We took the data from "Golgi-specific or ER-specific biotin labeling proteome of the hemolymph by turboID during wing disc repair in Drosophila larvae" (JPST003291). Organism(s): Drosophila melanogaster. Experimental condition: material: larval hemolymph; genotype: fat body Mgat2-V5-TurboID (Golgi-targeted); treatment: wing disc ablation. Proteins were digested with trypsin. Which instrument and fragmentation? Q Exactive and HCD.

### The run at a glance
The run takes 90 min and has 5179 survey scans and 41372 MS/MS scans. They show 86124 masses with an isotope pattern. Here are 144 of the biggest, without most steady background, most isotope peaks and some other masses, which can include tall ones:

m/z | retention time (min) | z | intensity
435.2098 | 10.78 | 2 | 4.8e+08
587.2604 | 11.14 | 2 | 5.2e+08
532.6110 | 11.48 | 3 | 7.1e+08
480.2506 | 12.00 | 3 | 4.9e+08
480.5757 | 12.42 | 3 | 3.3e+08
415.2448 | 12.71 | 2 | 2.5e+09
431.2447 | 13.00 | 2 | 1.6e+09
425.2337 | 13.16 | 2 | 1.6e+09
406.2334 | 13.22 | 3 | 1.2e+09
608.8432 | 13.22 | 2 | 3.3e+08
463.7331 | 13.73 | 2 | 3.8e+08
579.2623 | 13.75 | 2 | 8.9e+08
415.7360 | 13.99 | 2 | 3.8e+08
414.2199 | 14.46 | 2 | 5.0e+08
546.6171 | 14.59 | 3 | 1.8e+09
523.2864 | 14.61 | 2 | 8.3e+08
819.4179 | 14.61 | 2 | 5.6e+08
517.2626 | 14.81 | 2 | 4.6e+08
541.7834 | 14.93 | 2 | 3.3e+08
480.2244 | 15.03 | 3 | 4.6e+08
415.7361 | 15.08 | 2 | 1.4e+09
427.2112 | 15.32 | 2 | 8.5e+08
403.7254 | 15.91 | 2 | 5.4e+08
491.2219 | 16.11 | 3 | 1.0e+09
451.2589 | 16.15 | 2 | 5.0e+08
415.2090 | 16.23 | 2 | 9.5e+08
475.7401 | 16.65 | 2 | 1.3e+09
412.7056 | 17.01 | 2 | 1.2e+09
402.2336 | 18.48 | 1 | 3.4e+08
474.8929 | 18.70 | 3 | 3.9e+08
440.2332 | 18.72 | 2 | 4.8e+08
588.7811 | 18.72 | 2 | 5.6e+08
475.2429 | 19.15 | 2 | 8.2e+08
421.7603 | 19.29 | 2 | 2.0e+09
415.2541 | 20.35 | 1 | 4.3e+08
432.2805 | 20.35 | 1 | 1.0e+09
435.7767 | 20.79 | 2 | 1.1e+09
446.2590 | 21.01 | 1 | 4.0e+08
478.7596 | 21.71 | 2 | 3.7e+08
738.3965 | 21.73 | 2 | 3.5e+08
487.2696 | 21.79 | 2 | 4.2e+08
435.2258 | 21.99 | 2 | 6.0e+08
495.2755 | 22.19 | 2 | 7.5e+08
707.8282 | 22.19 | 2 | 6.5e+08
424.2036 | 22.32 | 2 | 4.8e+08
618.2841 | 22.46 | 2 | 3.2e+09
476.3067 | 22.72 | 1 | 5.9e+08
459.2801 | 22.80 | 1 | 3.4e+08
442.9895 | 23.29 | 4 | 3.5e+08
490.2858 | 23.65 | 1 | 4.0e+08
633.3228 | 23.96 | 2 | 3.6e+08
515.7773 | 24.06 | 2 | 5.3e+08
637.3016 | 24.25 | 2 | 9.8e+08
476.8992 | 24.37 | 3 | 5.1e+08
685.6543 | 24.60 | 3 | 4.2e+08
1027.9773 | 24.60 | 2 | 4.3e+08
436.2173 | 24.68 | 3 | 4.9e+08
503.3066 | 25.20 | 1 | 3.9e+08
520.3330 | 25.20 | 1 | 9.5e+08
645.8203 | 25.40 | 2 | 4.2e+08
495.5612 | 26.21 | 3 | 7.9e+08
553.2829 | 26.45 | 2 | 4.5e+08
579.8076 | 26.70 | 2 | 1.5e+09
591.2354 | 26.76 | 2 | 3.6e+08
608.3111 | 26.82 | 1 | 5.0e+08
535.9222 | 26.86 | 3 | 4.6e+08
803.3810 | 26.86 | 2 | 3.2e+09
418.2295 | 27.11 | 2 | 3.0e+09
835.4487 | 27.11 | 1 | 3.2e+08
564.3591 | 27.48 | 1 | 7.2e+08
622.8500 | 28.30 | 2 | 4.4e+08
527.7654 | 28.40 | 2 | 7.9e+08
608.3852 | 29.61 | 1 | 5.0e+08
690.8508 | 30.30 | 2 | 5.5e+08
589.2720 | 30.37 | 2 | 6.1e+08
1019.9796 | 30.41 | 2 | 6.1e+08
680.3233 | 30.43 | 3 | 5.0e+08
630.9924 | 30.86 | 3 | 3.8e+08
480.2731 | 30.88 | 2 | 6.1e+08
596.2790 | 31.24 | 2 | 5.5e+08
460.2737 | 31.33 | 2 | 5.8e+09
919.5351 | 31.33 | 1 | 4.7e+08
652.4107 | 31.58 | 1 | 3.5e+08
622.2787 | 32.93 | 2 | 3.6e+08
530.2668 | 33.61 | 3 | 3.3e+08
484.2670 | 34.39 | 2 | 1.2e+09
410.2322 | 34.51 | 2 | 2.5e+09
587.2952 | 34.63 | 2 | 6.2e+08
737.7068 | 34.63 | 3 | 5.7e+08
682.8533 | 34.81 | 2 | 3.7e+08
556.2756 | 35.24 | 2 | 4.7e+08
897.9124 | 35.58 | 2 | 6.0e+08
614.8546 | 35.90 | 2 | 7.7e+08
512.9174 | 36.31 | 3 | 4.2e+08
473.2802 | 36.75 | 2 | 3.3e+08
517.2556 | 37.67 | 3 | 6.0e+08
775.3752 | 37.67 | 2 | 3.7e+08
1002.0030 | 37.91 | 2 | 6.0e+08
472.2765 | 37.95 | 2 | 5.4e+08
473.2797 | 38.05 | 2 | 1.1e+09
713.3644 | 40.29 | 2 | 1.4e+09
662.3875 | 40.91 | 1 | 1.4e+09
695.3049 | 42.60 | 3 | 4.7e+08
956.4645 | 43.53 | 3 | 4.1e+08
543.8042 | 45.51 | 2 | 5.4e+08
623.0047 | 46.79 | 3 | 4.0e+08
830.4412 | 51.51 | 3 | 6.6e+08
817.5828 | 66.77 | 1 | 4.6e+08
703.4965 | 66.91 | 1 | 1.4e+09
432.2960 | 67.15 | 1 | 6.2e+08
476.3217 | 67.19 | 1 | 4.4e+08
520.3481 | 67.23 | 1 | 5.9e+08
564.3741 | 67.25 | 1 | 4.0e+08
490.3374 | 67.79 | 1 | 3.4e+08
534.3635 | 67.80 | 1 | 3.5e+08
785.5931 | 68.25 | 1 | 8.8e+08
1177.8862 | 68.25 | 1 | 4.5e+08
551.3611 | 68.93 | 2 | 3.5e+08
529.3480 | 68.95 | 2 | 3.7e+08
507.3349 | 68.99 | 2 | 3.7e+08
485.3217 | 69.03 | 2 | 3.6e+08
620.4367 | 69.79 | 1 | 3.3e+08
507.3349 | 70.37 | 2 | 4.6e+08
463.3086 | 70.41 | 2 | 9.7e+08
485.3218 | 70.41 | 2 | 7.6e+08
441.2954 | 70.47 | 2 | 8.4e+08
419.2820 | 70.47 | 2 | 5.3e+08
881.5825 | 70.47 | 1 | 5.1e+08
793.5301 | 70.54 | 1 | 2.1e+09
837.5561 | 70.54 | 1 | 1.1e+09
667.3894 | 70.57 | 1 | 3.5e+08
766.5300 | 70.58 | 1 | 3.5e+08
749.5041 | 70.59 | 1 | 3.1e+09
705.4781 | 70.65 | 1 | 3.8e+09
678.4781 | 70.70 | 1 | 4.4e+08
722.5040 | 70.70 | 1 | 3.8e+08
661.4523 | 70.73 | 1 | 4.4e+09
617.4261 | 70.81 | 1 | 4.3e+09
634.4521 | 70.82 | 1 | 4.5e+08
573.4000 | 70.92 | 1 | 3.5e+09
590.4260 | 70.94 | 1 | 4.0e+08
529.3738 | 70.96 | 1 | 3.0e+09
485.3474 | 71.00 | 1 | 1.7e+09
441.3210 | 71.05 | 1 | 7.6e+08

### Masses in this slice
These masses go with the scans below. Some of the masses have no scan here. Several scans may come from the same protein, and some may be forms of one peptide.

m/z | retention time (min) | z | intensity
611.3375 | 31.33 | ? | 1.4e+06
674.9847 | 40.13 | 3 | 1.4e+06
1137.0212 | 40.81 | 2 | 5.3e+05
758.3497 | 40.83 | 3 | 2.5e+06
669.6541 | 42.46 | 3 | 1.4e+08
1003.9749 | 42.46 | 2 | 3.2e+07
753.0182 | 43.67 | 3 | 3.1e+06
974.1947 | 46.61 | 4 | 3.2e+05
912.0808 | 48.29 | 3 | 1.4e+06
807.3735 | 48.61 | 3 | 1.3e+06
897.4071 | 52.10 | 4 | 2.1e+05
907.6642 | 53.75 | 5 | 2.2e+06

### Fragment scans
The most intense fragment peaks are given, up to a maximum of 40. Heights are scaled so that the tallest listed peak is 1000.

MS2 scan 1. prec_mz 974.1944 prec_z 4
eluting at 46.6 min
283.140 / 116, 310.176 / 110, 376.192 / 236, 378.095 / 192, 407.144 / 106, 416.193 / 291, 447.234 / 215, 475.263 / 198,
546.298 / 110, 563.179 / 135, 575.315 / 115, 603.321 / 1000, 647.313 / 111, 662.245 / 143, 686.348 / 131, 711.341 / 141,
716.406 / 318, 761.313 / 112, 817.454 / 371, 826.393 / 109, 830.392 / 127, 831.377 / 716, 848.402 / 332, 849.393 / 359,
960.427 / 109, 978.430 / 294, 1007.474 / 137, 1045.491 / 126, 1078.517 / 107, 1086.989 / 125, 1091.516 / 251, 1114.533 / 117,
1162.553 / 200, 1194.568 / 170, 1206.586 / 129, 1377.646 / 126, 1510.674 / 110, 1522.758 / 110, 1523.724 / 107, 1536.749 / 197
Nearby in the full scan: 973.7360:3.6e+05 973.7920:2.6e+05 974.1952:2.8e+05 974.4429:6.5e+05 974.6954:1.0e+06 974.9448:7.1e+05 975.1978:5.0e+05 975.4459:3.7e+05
Best match: DDM[+15.9949]QGVVLPAHYEIHPWSYFDSQALEW[+15.9949]AEHYK - 40%
Source protein: Larval serum protein 2 (Lsp2, Q24388), if the peptide is right
Marked peaks: 310.176 y2 +YK; 447.234 y3 +H; 647.313 y5 +AE; 849.393 y6 +W[+15.9949]; 978.430 y7 +E; 1091.516 y8 +L; 1162.553 y9 +A; 1377.646 y11 +SQ; 1086.989 y17++; 1510.674 y24++; 1007.474 y24+++; 378.095 b3 +DDM[+15.9949]; 563.179 b5 +QG; 662.245 b6 +V; 761.313 b7 +V; 831.377 y6-H2O; 416.193 y6-H2O++; 960.427 y7-H2O; 711.341 internal-PAHYEI

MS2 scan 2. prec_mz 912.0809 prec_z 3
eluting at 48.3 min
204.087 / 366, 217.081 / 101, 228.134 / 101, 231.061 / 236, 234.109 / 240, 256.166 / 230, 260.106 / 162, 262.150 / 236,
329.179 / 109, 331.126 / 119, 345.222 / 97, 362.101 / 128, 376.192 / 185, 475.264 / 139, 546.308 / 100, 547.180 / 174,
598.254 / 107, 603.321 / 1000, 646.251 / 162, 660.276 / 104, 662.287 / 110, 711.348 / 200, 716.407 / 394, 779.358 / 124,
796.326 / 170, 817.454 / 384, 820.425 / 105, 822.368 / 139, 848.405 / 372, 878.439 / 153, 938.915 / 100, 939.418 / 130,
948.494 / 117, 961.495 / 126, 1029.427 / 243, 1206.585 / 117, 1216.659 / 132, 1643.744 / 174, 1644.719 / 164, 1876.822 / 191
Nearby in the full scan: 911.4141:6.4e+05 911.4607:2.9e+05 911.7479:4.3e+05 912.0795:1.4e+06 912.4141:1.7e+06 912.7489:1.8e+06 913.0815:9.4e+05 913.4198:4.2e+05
Best match: DDMQGVVLPAHYEIHPWSYFDSQ - 90%
Source protein: Larval serum protein 2 (Lsp2, Q24388)
Marked peaks: 234.109 y2 +SQ; 1029.427 y8; 1876.822 y15; 938.915 y15++; 231.061 b2 +DD; 362.101 b3 +M; 547.180 b5 +QG; 646.251 b6 +V; 217.081 y2-NH3; 331.126 y3-H2O; 256.166 internal-GVV; 711.348 internal-PAHYEI; 796.326 internal-PWSYFD; 939.418 y15++ 13C

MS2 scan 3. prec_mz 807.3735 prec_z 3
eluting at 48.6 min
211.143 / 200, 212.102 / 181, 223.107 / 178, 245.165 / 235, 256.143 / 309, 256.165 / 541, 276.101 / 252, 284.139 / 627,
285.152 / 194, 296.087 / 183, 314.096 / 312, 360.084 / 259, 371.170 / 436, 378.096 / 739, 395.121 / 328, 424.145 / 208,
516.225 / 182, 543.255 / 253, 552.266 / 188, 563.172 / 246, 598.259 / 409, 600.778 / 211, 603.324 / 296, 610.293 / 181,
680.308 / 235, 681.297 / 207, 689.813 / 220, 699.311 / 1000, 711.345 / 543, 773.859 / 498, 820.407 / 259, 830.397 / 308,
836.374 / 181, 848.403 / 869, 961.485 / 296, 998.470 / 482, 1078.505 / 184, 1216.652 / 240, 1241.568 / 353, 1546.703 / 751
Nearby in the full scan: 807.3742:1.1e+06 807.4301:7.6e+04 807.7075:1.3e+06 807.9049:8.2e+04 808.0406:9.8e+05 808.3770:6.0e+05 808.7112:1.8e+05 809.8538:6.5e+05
Best match: DDM[+15.9949]QGVVLPAHYEIHPWSYF - 90%
Source protein: Larval serum protein 2 (Lsp2, Q24388)
Marked peaks: 699.311 y5; 836.374 y6 +H; 1078.505 y8 +EI; 1241.568 y9 +Y; 689.813 y10++ +H; 1546.703 y12 +PA; 773.859 y12++; 830.397 y13++ +L; 378.096 b3 +DDM[+15.9949]; 563.172 b5 +QG; 681.297 y5-H2O; 314.096 b3-CH4SO; 360.084 b3-H2O; 256.165 internal-GVV; 371.170 internal-PWS; 543.255 internal-HYEI; 598.259 internal-PAHYE; 711.345 internal-PAHYEI

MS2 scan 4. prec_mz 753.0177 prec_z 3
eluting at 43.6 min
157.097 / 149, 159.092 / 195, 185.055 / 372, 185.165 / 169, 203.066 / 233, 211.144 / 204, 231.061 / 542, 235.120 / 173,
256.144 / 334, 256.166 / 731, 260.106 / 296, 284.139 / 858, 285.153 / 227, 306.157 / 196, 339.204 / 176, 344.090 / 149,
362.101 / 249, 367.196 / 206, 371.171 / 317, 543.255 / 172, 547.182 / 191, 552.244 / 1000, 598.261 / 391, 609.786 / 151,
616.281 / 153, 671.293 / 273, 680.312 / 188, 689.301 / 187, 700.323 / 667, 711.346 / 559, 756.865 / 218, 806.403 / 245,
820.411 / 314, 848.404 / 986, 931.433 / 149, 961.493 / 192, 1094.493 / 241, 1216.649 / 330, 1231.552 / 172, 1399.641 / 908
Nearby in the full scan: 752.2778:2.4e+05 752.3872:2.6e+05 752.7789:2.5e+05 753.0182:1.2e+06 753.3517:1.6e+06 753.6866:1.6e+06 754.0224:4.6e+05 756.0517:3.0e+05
Relative to scan 2, this peptide measures about 477.19 Da lighter. Shared peaks include that scan's b2, b3 and b5. Moved by the same mass, divided by the ion's charge: scan 2's y8 to 552.244 (y4 here), y15 to 1399.641 (y11 here), y15++ to 700.323 (y11++ here).
Best match: DDMQGVVLPAHYEIHPWSY - 99%
Source protein: Larval serum protein 2 (Lsp2, Q24388)
Marked peaks: 552.244 y4; 689.301 y5 +H; 931.433 y7 +EI; 1094.493 y8 +Y; 1231.552 y9 +H; 616.281 y9++; 1399.641 y11 +PA; 700.323 y11++; 756.865 y12++ +L; 806.403 y13++ +V; 231.061 b2 +DD; 362.101 b3 +M; 547.182 b5 +QG; 671.293 y5-H2O; 344.090 b3-H2O; 203.066 a2; 157.097 internal-GV; 211.144 internal-LP; 235.120 internal-HP; 256.144 internal-PW-CO; 256.166 internal-GVV; 260.106 internal-MQ; 284.139 internal-PW; 285.153 internal-QGV; 306.157 internal-PAH; 371.171 internal-PWS; 543.255 internal-HYEI; 598.261 internal-PAHYE; 711.346 internal-PAHYEI; 159.092 immonium W

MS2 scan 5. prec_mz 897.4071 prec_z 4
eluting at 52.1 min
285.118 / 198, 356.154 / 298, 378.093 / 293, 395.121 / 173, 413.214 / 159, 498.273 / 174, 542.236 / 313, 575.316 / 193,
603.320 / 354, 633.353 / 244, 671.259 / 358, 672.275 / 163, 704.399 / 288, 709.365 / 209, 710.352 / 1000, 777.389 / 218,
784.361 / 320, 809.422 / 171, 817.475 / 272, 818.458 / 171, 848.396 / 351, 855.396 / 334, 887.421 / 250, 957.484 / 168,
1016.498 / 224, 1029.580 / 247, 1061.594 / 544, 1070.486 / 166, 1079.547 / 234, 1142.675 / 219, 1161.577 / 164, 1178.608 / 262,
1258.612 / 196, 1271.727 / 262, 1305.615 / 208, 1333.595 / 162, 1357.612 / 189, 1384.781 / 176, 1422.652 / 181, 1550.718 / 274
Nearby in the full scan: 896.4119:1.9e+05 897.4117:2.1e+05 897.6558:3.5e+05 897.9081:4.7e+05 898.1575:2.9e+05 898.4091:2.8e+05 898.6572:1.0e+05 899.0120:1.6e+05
Best match: DDM[+15.9949]QGVVLPAHYEIHPWSYFDSQALEWAEH - 55%
Source protein: Larval serum protein 2 (Lsp2, Q24388), if the peptide is right
Marked peaks: 285.118 y2 +EH; 356.154 y3 +A; 542.236 y4 +W; 784.361 y6 +LE; 855.396 y7 +A; 1070.486 y9 +SQ; 378.093 b3 +DDM[+15.9949]

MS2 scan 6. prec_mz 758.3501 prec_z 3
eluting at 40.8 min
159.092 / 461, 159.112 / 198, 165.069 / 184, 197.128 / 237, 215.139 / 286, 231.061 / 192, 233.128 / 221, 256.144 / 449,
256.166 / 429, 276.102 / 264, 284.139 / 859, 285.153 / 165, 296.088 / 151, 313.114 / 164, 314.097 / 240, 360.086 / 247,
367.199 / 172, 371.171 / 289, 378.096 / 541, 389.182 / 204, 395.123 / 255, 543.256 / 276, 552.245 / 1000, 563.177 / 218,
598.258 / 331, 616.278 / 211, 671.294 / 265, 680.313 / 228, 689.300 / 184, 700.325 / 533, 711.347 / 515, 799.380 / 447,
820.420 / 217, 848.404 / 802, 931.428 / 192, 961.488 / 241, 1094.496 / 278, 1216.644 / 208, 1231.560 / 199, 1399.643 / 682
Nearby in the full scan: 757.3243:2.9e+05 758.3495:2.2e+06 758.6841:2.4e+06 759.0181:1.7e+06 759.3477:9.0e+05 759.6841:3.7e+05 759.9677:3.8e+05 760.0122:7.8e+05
Compared with scan 4, this peptide measures about 16.00 Da heavier. Recurring here: scan 4's y4, y5, y7, y8, y9, y9++, y11 and y11++. Moved by the same mass: scan 4's b3 to 378.096, b5 to 563.177.
Best match: DDM[+15.9949]QGVVLPAHYEIHPWSY - 99%
Source protein: Larval serum protein 2 (Lsp2, Q24388)
Marked peaks: 552.245 y4; 689.300 y5 +H; 931.428 y7 +EI; 1094.496 y8 +Y; 1231.560 y9 +H; 616.278 y9++; 1399.643 y11 +PA; 700.325 y11++; 231.061 b2 +DD; 378.096 b3 +M[+15.9949]; 563.177 b5 +QG; 671.294 y5-H2O; 314.097 b3-CH4SO; 360.086 b3-H2O; 256.166 internal-GVV; 285.153 internal-QGV; 371.171 internal-PWS; 543.256 internal-HYEI; 598.258 internal-PAHYE; 711.347 internal-PAHYEI; 159.092 immonium W

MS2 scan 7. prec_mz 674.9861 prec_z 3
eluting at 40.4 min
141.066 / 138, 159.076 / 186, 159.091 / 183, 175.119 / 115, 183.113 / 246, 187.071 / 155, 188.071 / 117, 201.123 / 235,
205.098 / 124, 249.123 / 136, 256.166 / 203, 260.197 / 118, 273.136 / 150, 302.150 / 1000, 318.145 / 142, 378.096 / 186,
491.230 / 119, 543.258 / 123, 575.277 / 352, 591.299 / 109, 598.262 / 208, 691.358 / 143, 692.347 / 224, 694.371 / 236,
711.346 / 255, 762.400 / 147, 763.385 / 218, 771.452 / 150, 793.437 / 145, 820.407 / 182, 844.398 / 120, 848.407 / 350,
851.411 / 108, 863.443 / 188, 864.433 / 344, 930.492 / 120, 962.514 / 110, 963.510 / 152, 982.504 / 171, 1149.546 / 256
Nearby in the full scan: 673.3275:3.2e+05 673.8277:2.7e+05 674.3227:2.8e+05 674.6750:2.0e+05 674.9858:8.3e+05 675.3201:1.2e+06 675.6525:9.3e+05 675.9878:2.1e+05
Against scan 6, the neutral mass is about 250.09 Da lighter. The peaks in common include scan 6's b3. Shifted by that mass, divided by the ion's charge: scan 6's y4 to 302.150 (y2 here), y8 to 844.398 (y6 here), y9++ to 491.230 (y7++ here), y11 to 1149.546 (y9 here), y11++ to 575.277 (y9++ here).
Best match: DDM[+15.9949]QGVVLPAHYEIHPW - 90%
Source protein: Larval serum protein 2 (Lsp2, Q24388)
Marked peaks: 205.098 y1 +W; 302.150 y2 +P; 844.398 y6; 491.230 y7++ +H; 1149.546 y9 +PA; 575.277 y9++; 378.096 b3 +DDM[+15.9949]; 256.166 internal-GVV; 543.258 internal-HYEI; 598.262 internal-PAHYE; 711.346 internal-PAHYEI; 159.091 immonium W

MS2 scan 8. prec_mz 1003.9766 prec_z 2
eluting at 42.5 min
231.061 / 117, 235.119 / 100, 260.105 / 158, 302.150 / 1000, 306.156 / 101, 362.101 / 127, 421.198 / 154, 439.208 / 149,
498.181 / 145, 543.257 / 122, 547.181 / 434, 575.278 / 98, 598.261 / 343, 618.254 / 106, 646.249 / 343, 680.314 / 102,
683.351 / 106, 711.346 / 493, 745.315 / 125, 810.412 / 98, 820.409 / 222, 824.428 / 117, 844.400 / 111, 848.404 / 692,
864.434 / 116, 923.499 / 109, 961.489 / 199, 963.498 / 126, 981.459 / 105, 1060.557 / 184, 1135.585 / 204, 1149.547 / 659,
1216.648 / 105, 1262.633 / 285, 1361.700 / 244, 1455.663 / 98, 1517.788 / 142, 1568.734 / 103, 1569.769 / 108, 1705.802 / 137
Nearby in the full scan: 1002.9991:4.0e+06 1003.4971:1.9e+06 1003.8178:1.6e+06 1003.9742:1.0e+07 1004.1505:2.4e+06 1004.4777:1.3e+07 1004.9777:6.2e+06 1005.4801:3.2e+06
Against scan 7, the neutral mass is about 16.00 Da lighter. The peaks in common include scan 7's y2, y6, y9 and y9++. Shifted by that mass: scan 7's b3 to 362.101.
Best match: DDMQGVVLPAHYEIHPW - 99%
Source protein: Larval serum protein 2 (Lsp2, Q24388)
Marked peaks: 302.150 y2 +PW; 439.208 y3 +H; 844.400 y6 +YEI; 981.459 y7 +H; 1149.547 y9 +PA; 575.278 y9++; 1262.633 y10 +L; 1361.700 y11 +V; 1517.788 y13 +GV; 231.061 b2 +DD; 362.101 b3 +M; 547.181 b5 +QG; 646.249 b6 +V; 745.315 b7 +V; 1455.663 b13; 1568.734 b14 +I; 1705.802 b15 +H; 421.198 y3-H2O; 618.254 a6; 235.119 internal-HP; 260.105 internal-MQ; 306.156 internal-PAH; 543.257 internal-HYEI; 598.261 internal-PAHYE; 711.346 internal-PAHYEI

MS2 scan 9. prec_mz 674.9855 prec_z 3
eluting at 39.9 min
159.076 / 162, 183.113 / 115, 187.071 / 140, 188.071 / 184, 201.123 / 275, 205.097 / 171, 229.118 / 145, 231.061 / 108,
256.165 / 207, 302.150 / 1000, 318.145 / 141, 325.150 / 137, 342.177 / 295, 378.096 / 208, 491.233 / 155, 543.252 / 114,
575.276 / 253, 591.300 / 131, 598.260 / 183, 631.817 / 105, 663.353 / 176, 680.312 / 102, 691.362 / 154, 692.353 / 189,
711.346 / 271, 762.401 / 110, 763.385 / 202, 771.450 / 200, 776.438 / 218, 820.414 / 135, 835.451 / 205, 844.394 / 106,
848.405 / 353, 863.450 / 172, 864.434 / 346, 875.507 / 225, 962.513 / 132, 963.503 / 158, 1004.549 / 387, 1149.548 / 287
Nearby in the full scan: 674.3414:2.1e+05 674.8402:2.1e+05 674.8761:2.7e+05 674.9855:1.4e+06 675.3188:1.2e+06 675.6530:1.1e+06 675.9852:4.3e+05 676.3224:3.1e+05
Same precursor as scan 7 and at about the same time. The peaks in common include that scan's b3, y1, y2, y6, y7++, y9 and y9++.
Best match: DDM[+15.9949]QGVVLPAHYEIHPW - 99%
Source protein: Larval serum protein 2 (Lsp2, Q24388)
Marked peaks: 205.097 y1 +W; 302.150 y2 +P; 844.394 y6; 491.233 y7++ +H; 1149.548 y9 +PA; 575.276 y9++; 631.817 y10++ +L; 231.061 b2 +DD; 378.096 b3 +M[+15.9949]; 256.165 internal-GVV; 543.252 internal-HYEI; 598.260 internal-PAHYE; 711.346 internal-PAHYEI

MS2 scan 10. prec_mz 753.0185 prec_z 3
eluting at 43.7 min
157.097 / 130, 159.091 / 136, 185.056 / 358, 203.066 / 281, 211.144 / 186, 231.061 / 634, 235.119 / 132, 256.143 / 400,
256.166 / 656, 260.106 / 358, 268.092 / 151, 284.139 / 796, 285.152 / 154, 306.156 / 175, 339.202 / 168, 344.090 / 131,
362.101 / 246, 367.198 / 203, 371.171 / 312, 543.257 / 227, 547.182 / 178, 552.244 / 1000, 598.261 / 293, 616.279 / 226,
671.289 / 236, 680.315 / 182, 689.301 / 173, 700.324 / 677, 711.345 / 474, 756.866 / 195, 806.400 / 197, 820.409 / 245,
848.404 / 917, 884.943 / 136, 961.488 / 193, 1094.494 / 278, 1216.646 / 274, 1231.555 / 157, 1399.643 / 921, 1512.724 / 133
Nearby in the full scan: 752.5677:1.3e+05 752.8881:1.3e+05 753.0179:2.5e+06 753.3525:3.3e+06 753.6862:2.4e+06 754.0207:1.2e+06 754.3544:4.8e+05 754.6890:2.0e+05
The same precursor as scan 4 and at about the same time. Recurring here: scan 4's y5, y8, y9, y9++, y11, y11++, y12++ and y13++.
Best match: DDMQGVVLPAHYEIHPWSY - 99%
Source protein: Larval serum protein 2 (Lsp2, Q24388)
Marked peaks: 552.244 y4; 689.301 y5 +H; 1094.494 y8 +YEI; 1231.555 y9 +H; 616.279 y9++; 1399.643 y11 +PA; 700.324 y11++; 1512.724 y12 +L; 756.866 y12++; 806.400 y13++ +V; 231.061 b2 +DD; 362.101 b3 +M; 547.182 b5 +QG; 671.289 y5-H2O; 344.090 b3-H2O; 203.066 a2; 157.097 internal-GV; 211.144 internal-LP; 235.119 internal-HP; 256.143 internal-PW-CO; 256.166 internal-GVV; 260.106 internal-MQ; 284.139 internal-PW; 306.156 internal-PAH; 371.171 internal-PWS; 543.257 internal-HYEI; 598.261 internal-PAHYE; 711.345 internal-PAHYEI; 159.091 immonium W

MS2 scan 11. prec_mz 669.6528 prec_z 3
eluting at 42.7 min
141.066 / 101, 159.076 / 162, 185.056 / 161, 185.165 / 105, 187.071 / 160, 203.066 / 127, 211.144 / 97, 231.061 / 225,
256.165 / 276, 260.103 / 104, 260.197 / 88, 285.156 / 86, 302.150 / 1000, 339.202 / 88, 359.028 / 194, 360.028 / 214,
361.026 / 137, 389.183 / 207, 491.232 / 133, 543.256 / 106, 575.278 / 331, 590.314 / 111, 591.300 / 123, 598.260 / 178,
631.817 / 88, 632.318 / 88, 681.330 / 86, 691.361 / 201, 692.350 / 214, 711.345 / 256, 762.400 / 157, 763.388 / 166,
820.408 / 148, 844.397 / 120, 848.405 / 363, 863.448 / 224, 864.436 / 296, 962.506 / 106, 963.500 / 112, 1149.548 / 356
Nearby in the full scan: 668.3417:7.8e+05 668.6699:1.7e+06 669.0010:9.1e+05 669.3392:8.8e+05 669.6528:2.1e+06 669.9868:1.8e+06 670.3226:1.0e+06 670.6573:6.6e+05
Same neutral mass as scan 8, at another charge and at about the same time. Shared peaks include scan 8's b2, y2, y6, y9 and y9++.
Best match: DDMQGVVLPAHYEIHPW - 90%
Source protein: Larval serum protein 2 (Lsp2, Q24388)
Marked peaks: 302.150 y2 +PW; 681.330 y5 +EIH; 844.397 y6 +Y; 491.232 y7++ +H; 1149.548 y9 +PA; 575.278 y9++; 631.817 y10++ +L; 231.061 b2 +DD; 203.066 a2; 256.165 internal-GVV; 285.156 internal-QGV; 543.256 internal-HYEI; 598.260 internal-PAHYE; 711.345 internal-PAHYEI; 632.318 y10++ 13C

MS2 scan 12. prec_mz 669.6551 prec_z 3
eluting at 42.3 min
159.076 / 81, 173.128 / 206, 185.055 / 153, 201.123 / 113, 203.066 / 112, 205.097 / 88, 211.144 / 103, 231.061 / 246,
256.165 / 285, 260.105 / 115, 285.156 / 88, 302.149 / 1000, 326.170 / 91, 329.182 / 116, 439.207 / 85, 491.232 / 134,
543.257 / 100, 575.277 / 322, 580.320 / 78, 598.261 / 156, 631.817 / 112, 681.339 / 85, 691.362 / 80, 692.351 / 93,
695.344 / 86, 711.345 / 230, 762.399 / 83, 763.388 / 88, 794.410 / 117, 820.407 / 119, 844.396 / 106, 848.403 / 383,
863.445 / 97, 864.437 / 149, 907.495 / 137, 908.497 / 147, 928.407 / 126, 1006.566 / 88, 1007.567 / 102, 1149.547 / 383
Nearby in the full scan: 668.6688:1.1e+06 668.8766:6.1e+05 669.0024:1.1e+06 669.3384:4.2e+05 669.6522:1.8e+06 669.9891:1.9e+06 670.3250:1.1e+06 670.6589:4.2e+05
The same neutral mass as scan 8, in a different charge state and at about the same time. Recurring here: that scan's b2, y2, y3, y6, y9 and y9++.
Best match: DDMQGVVLPAHYEIHPW - 99%
Source protein: Larval serum protein 2 (Lsp2, Q24388)
Marked peaks: 205.097 y1 +W; 302.149 y2 +P; 439.207 y3 +H; 681.339 y5 +EI; 844.396 y6 +Y; 491.232 y7++ +H; 1149.547 y9 +PA; 575.277 y9++; 631.817 y10++ +L; 231.061 b2 +DD; 203.066 a2; 211.144 internal-LP; 256.165 internal-GVV; 260.105 internal-MQ; 285.156 internal-QGV; 543.257 internal-HYEI; 598.261 internal-PAHYE; 711.345 internal-PAHYEI

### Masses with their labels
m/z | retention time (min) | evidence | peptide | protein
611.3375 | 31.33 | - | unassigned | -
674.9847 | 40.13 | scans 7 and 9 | DDM[+15.9949]QGVVLPAHYEIHPW | Lsp2
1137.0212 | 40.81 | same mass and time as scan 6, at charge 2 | DDM[+15.9949]QGVVLPAHYEIHPWSY | Lsp2
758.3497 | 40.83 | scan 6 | DDM[+15.9949]QGVVLPAHYEIHPWSY | Lsp2
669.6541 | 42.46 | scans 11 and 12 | DDMQGVVLPAHYEIHPW | Lsp2
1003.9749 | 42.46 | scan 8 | DDMQGVVLPAHYEIHPW | Lsp2
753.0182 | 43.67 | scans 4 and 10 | DDMQGVVLPAHYEIHPWSY | Lsp2
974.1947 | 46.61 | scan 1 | DDM[+15.9949]QGVVLPAHYEIHPWSYFDSQALEW[+15.9949]AEHYK (only a guess) | Lsp2, if the peptide is right
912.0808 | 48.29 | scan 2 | DDMQGVVLPAHYEIHPWSYFDSQ | Lsp2
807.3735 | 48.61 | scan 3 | DDM[+15.9949]QGVVLPAHYEIHPWSYF | Lsp2
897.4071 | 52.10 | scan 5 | DDM[+15.9949]QGVVLPAHYEIHPWSYFDSQALEWAEH (uncertain) | Lsp2, if the peptide is right
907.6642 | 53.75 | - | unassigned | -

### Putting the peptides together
- Scans 2, 3, 4, 6, 7, 8, 9, 10, 11 and 12: 4 peptides of Larval serum protein 2 (Lsp2, Q24388). These scans cover residues 152-174 of its 701 residues. Scans 1 and 5 may belong here too.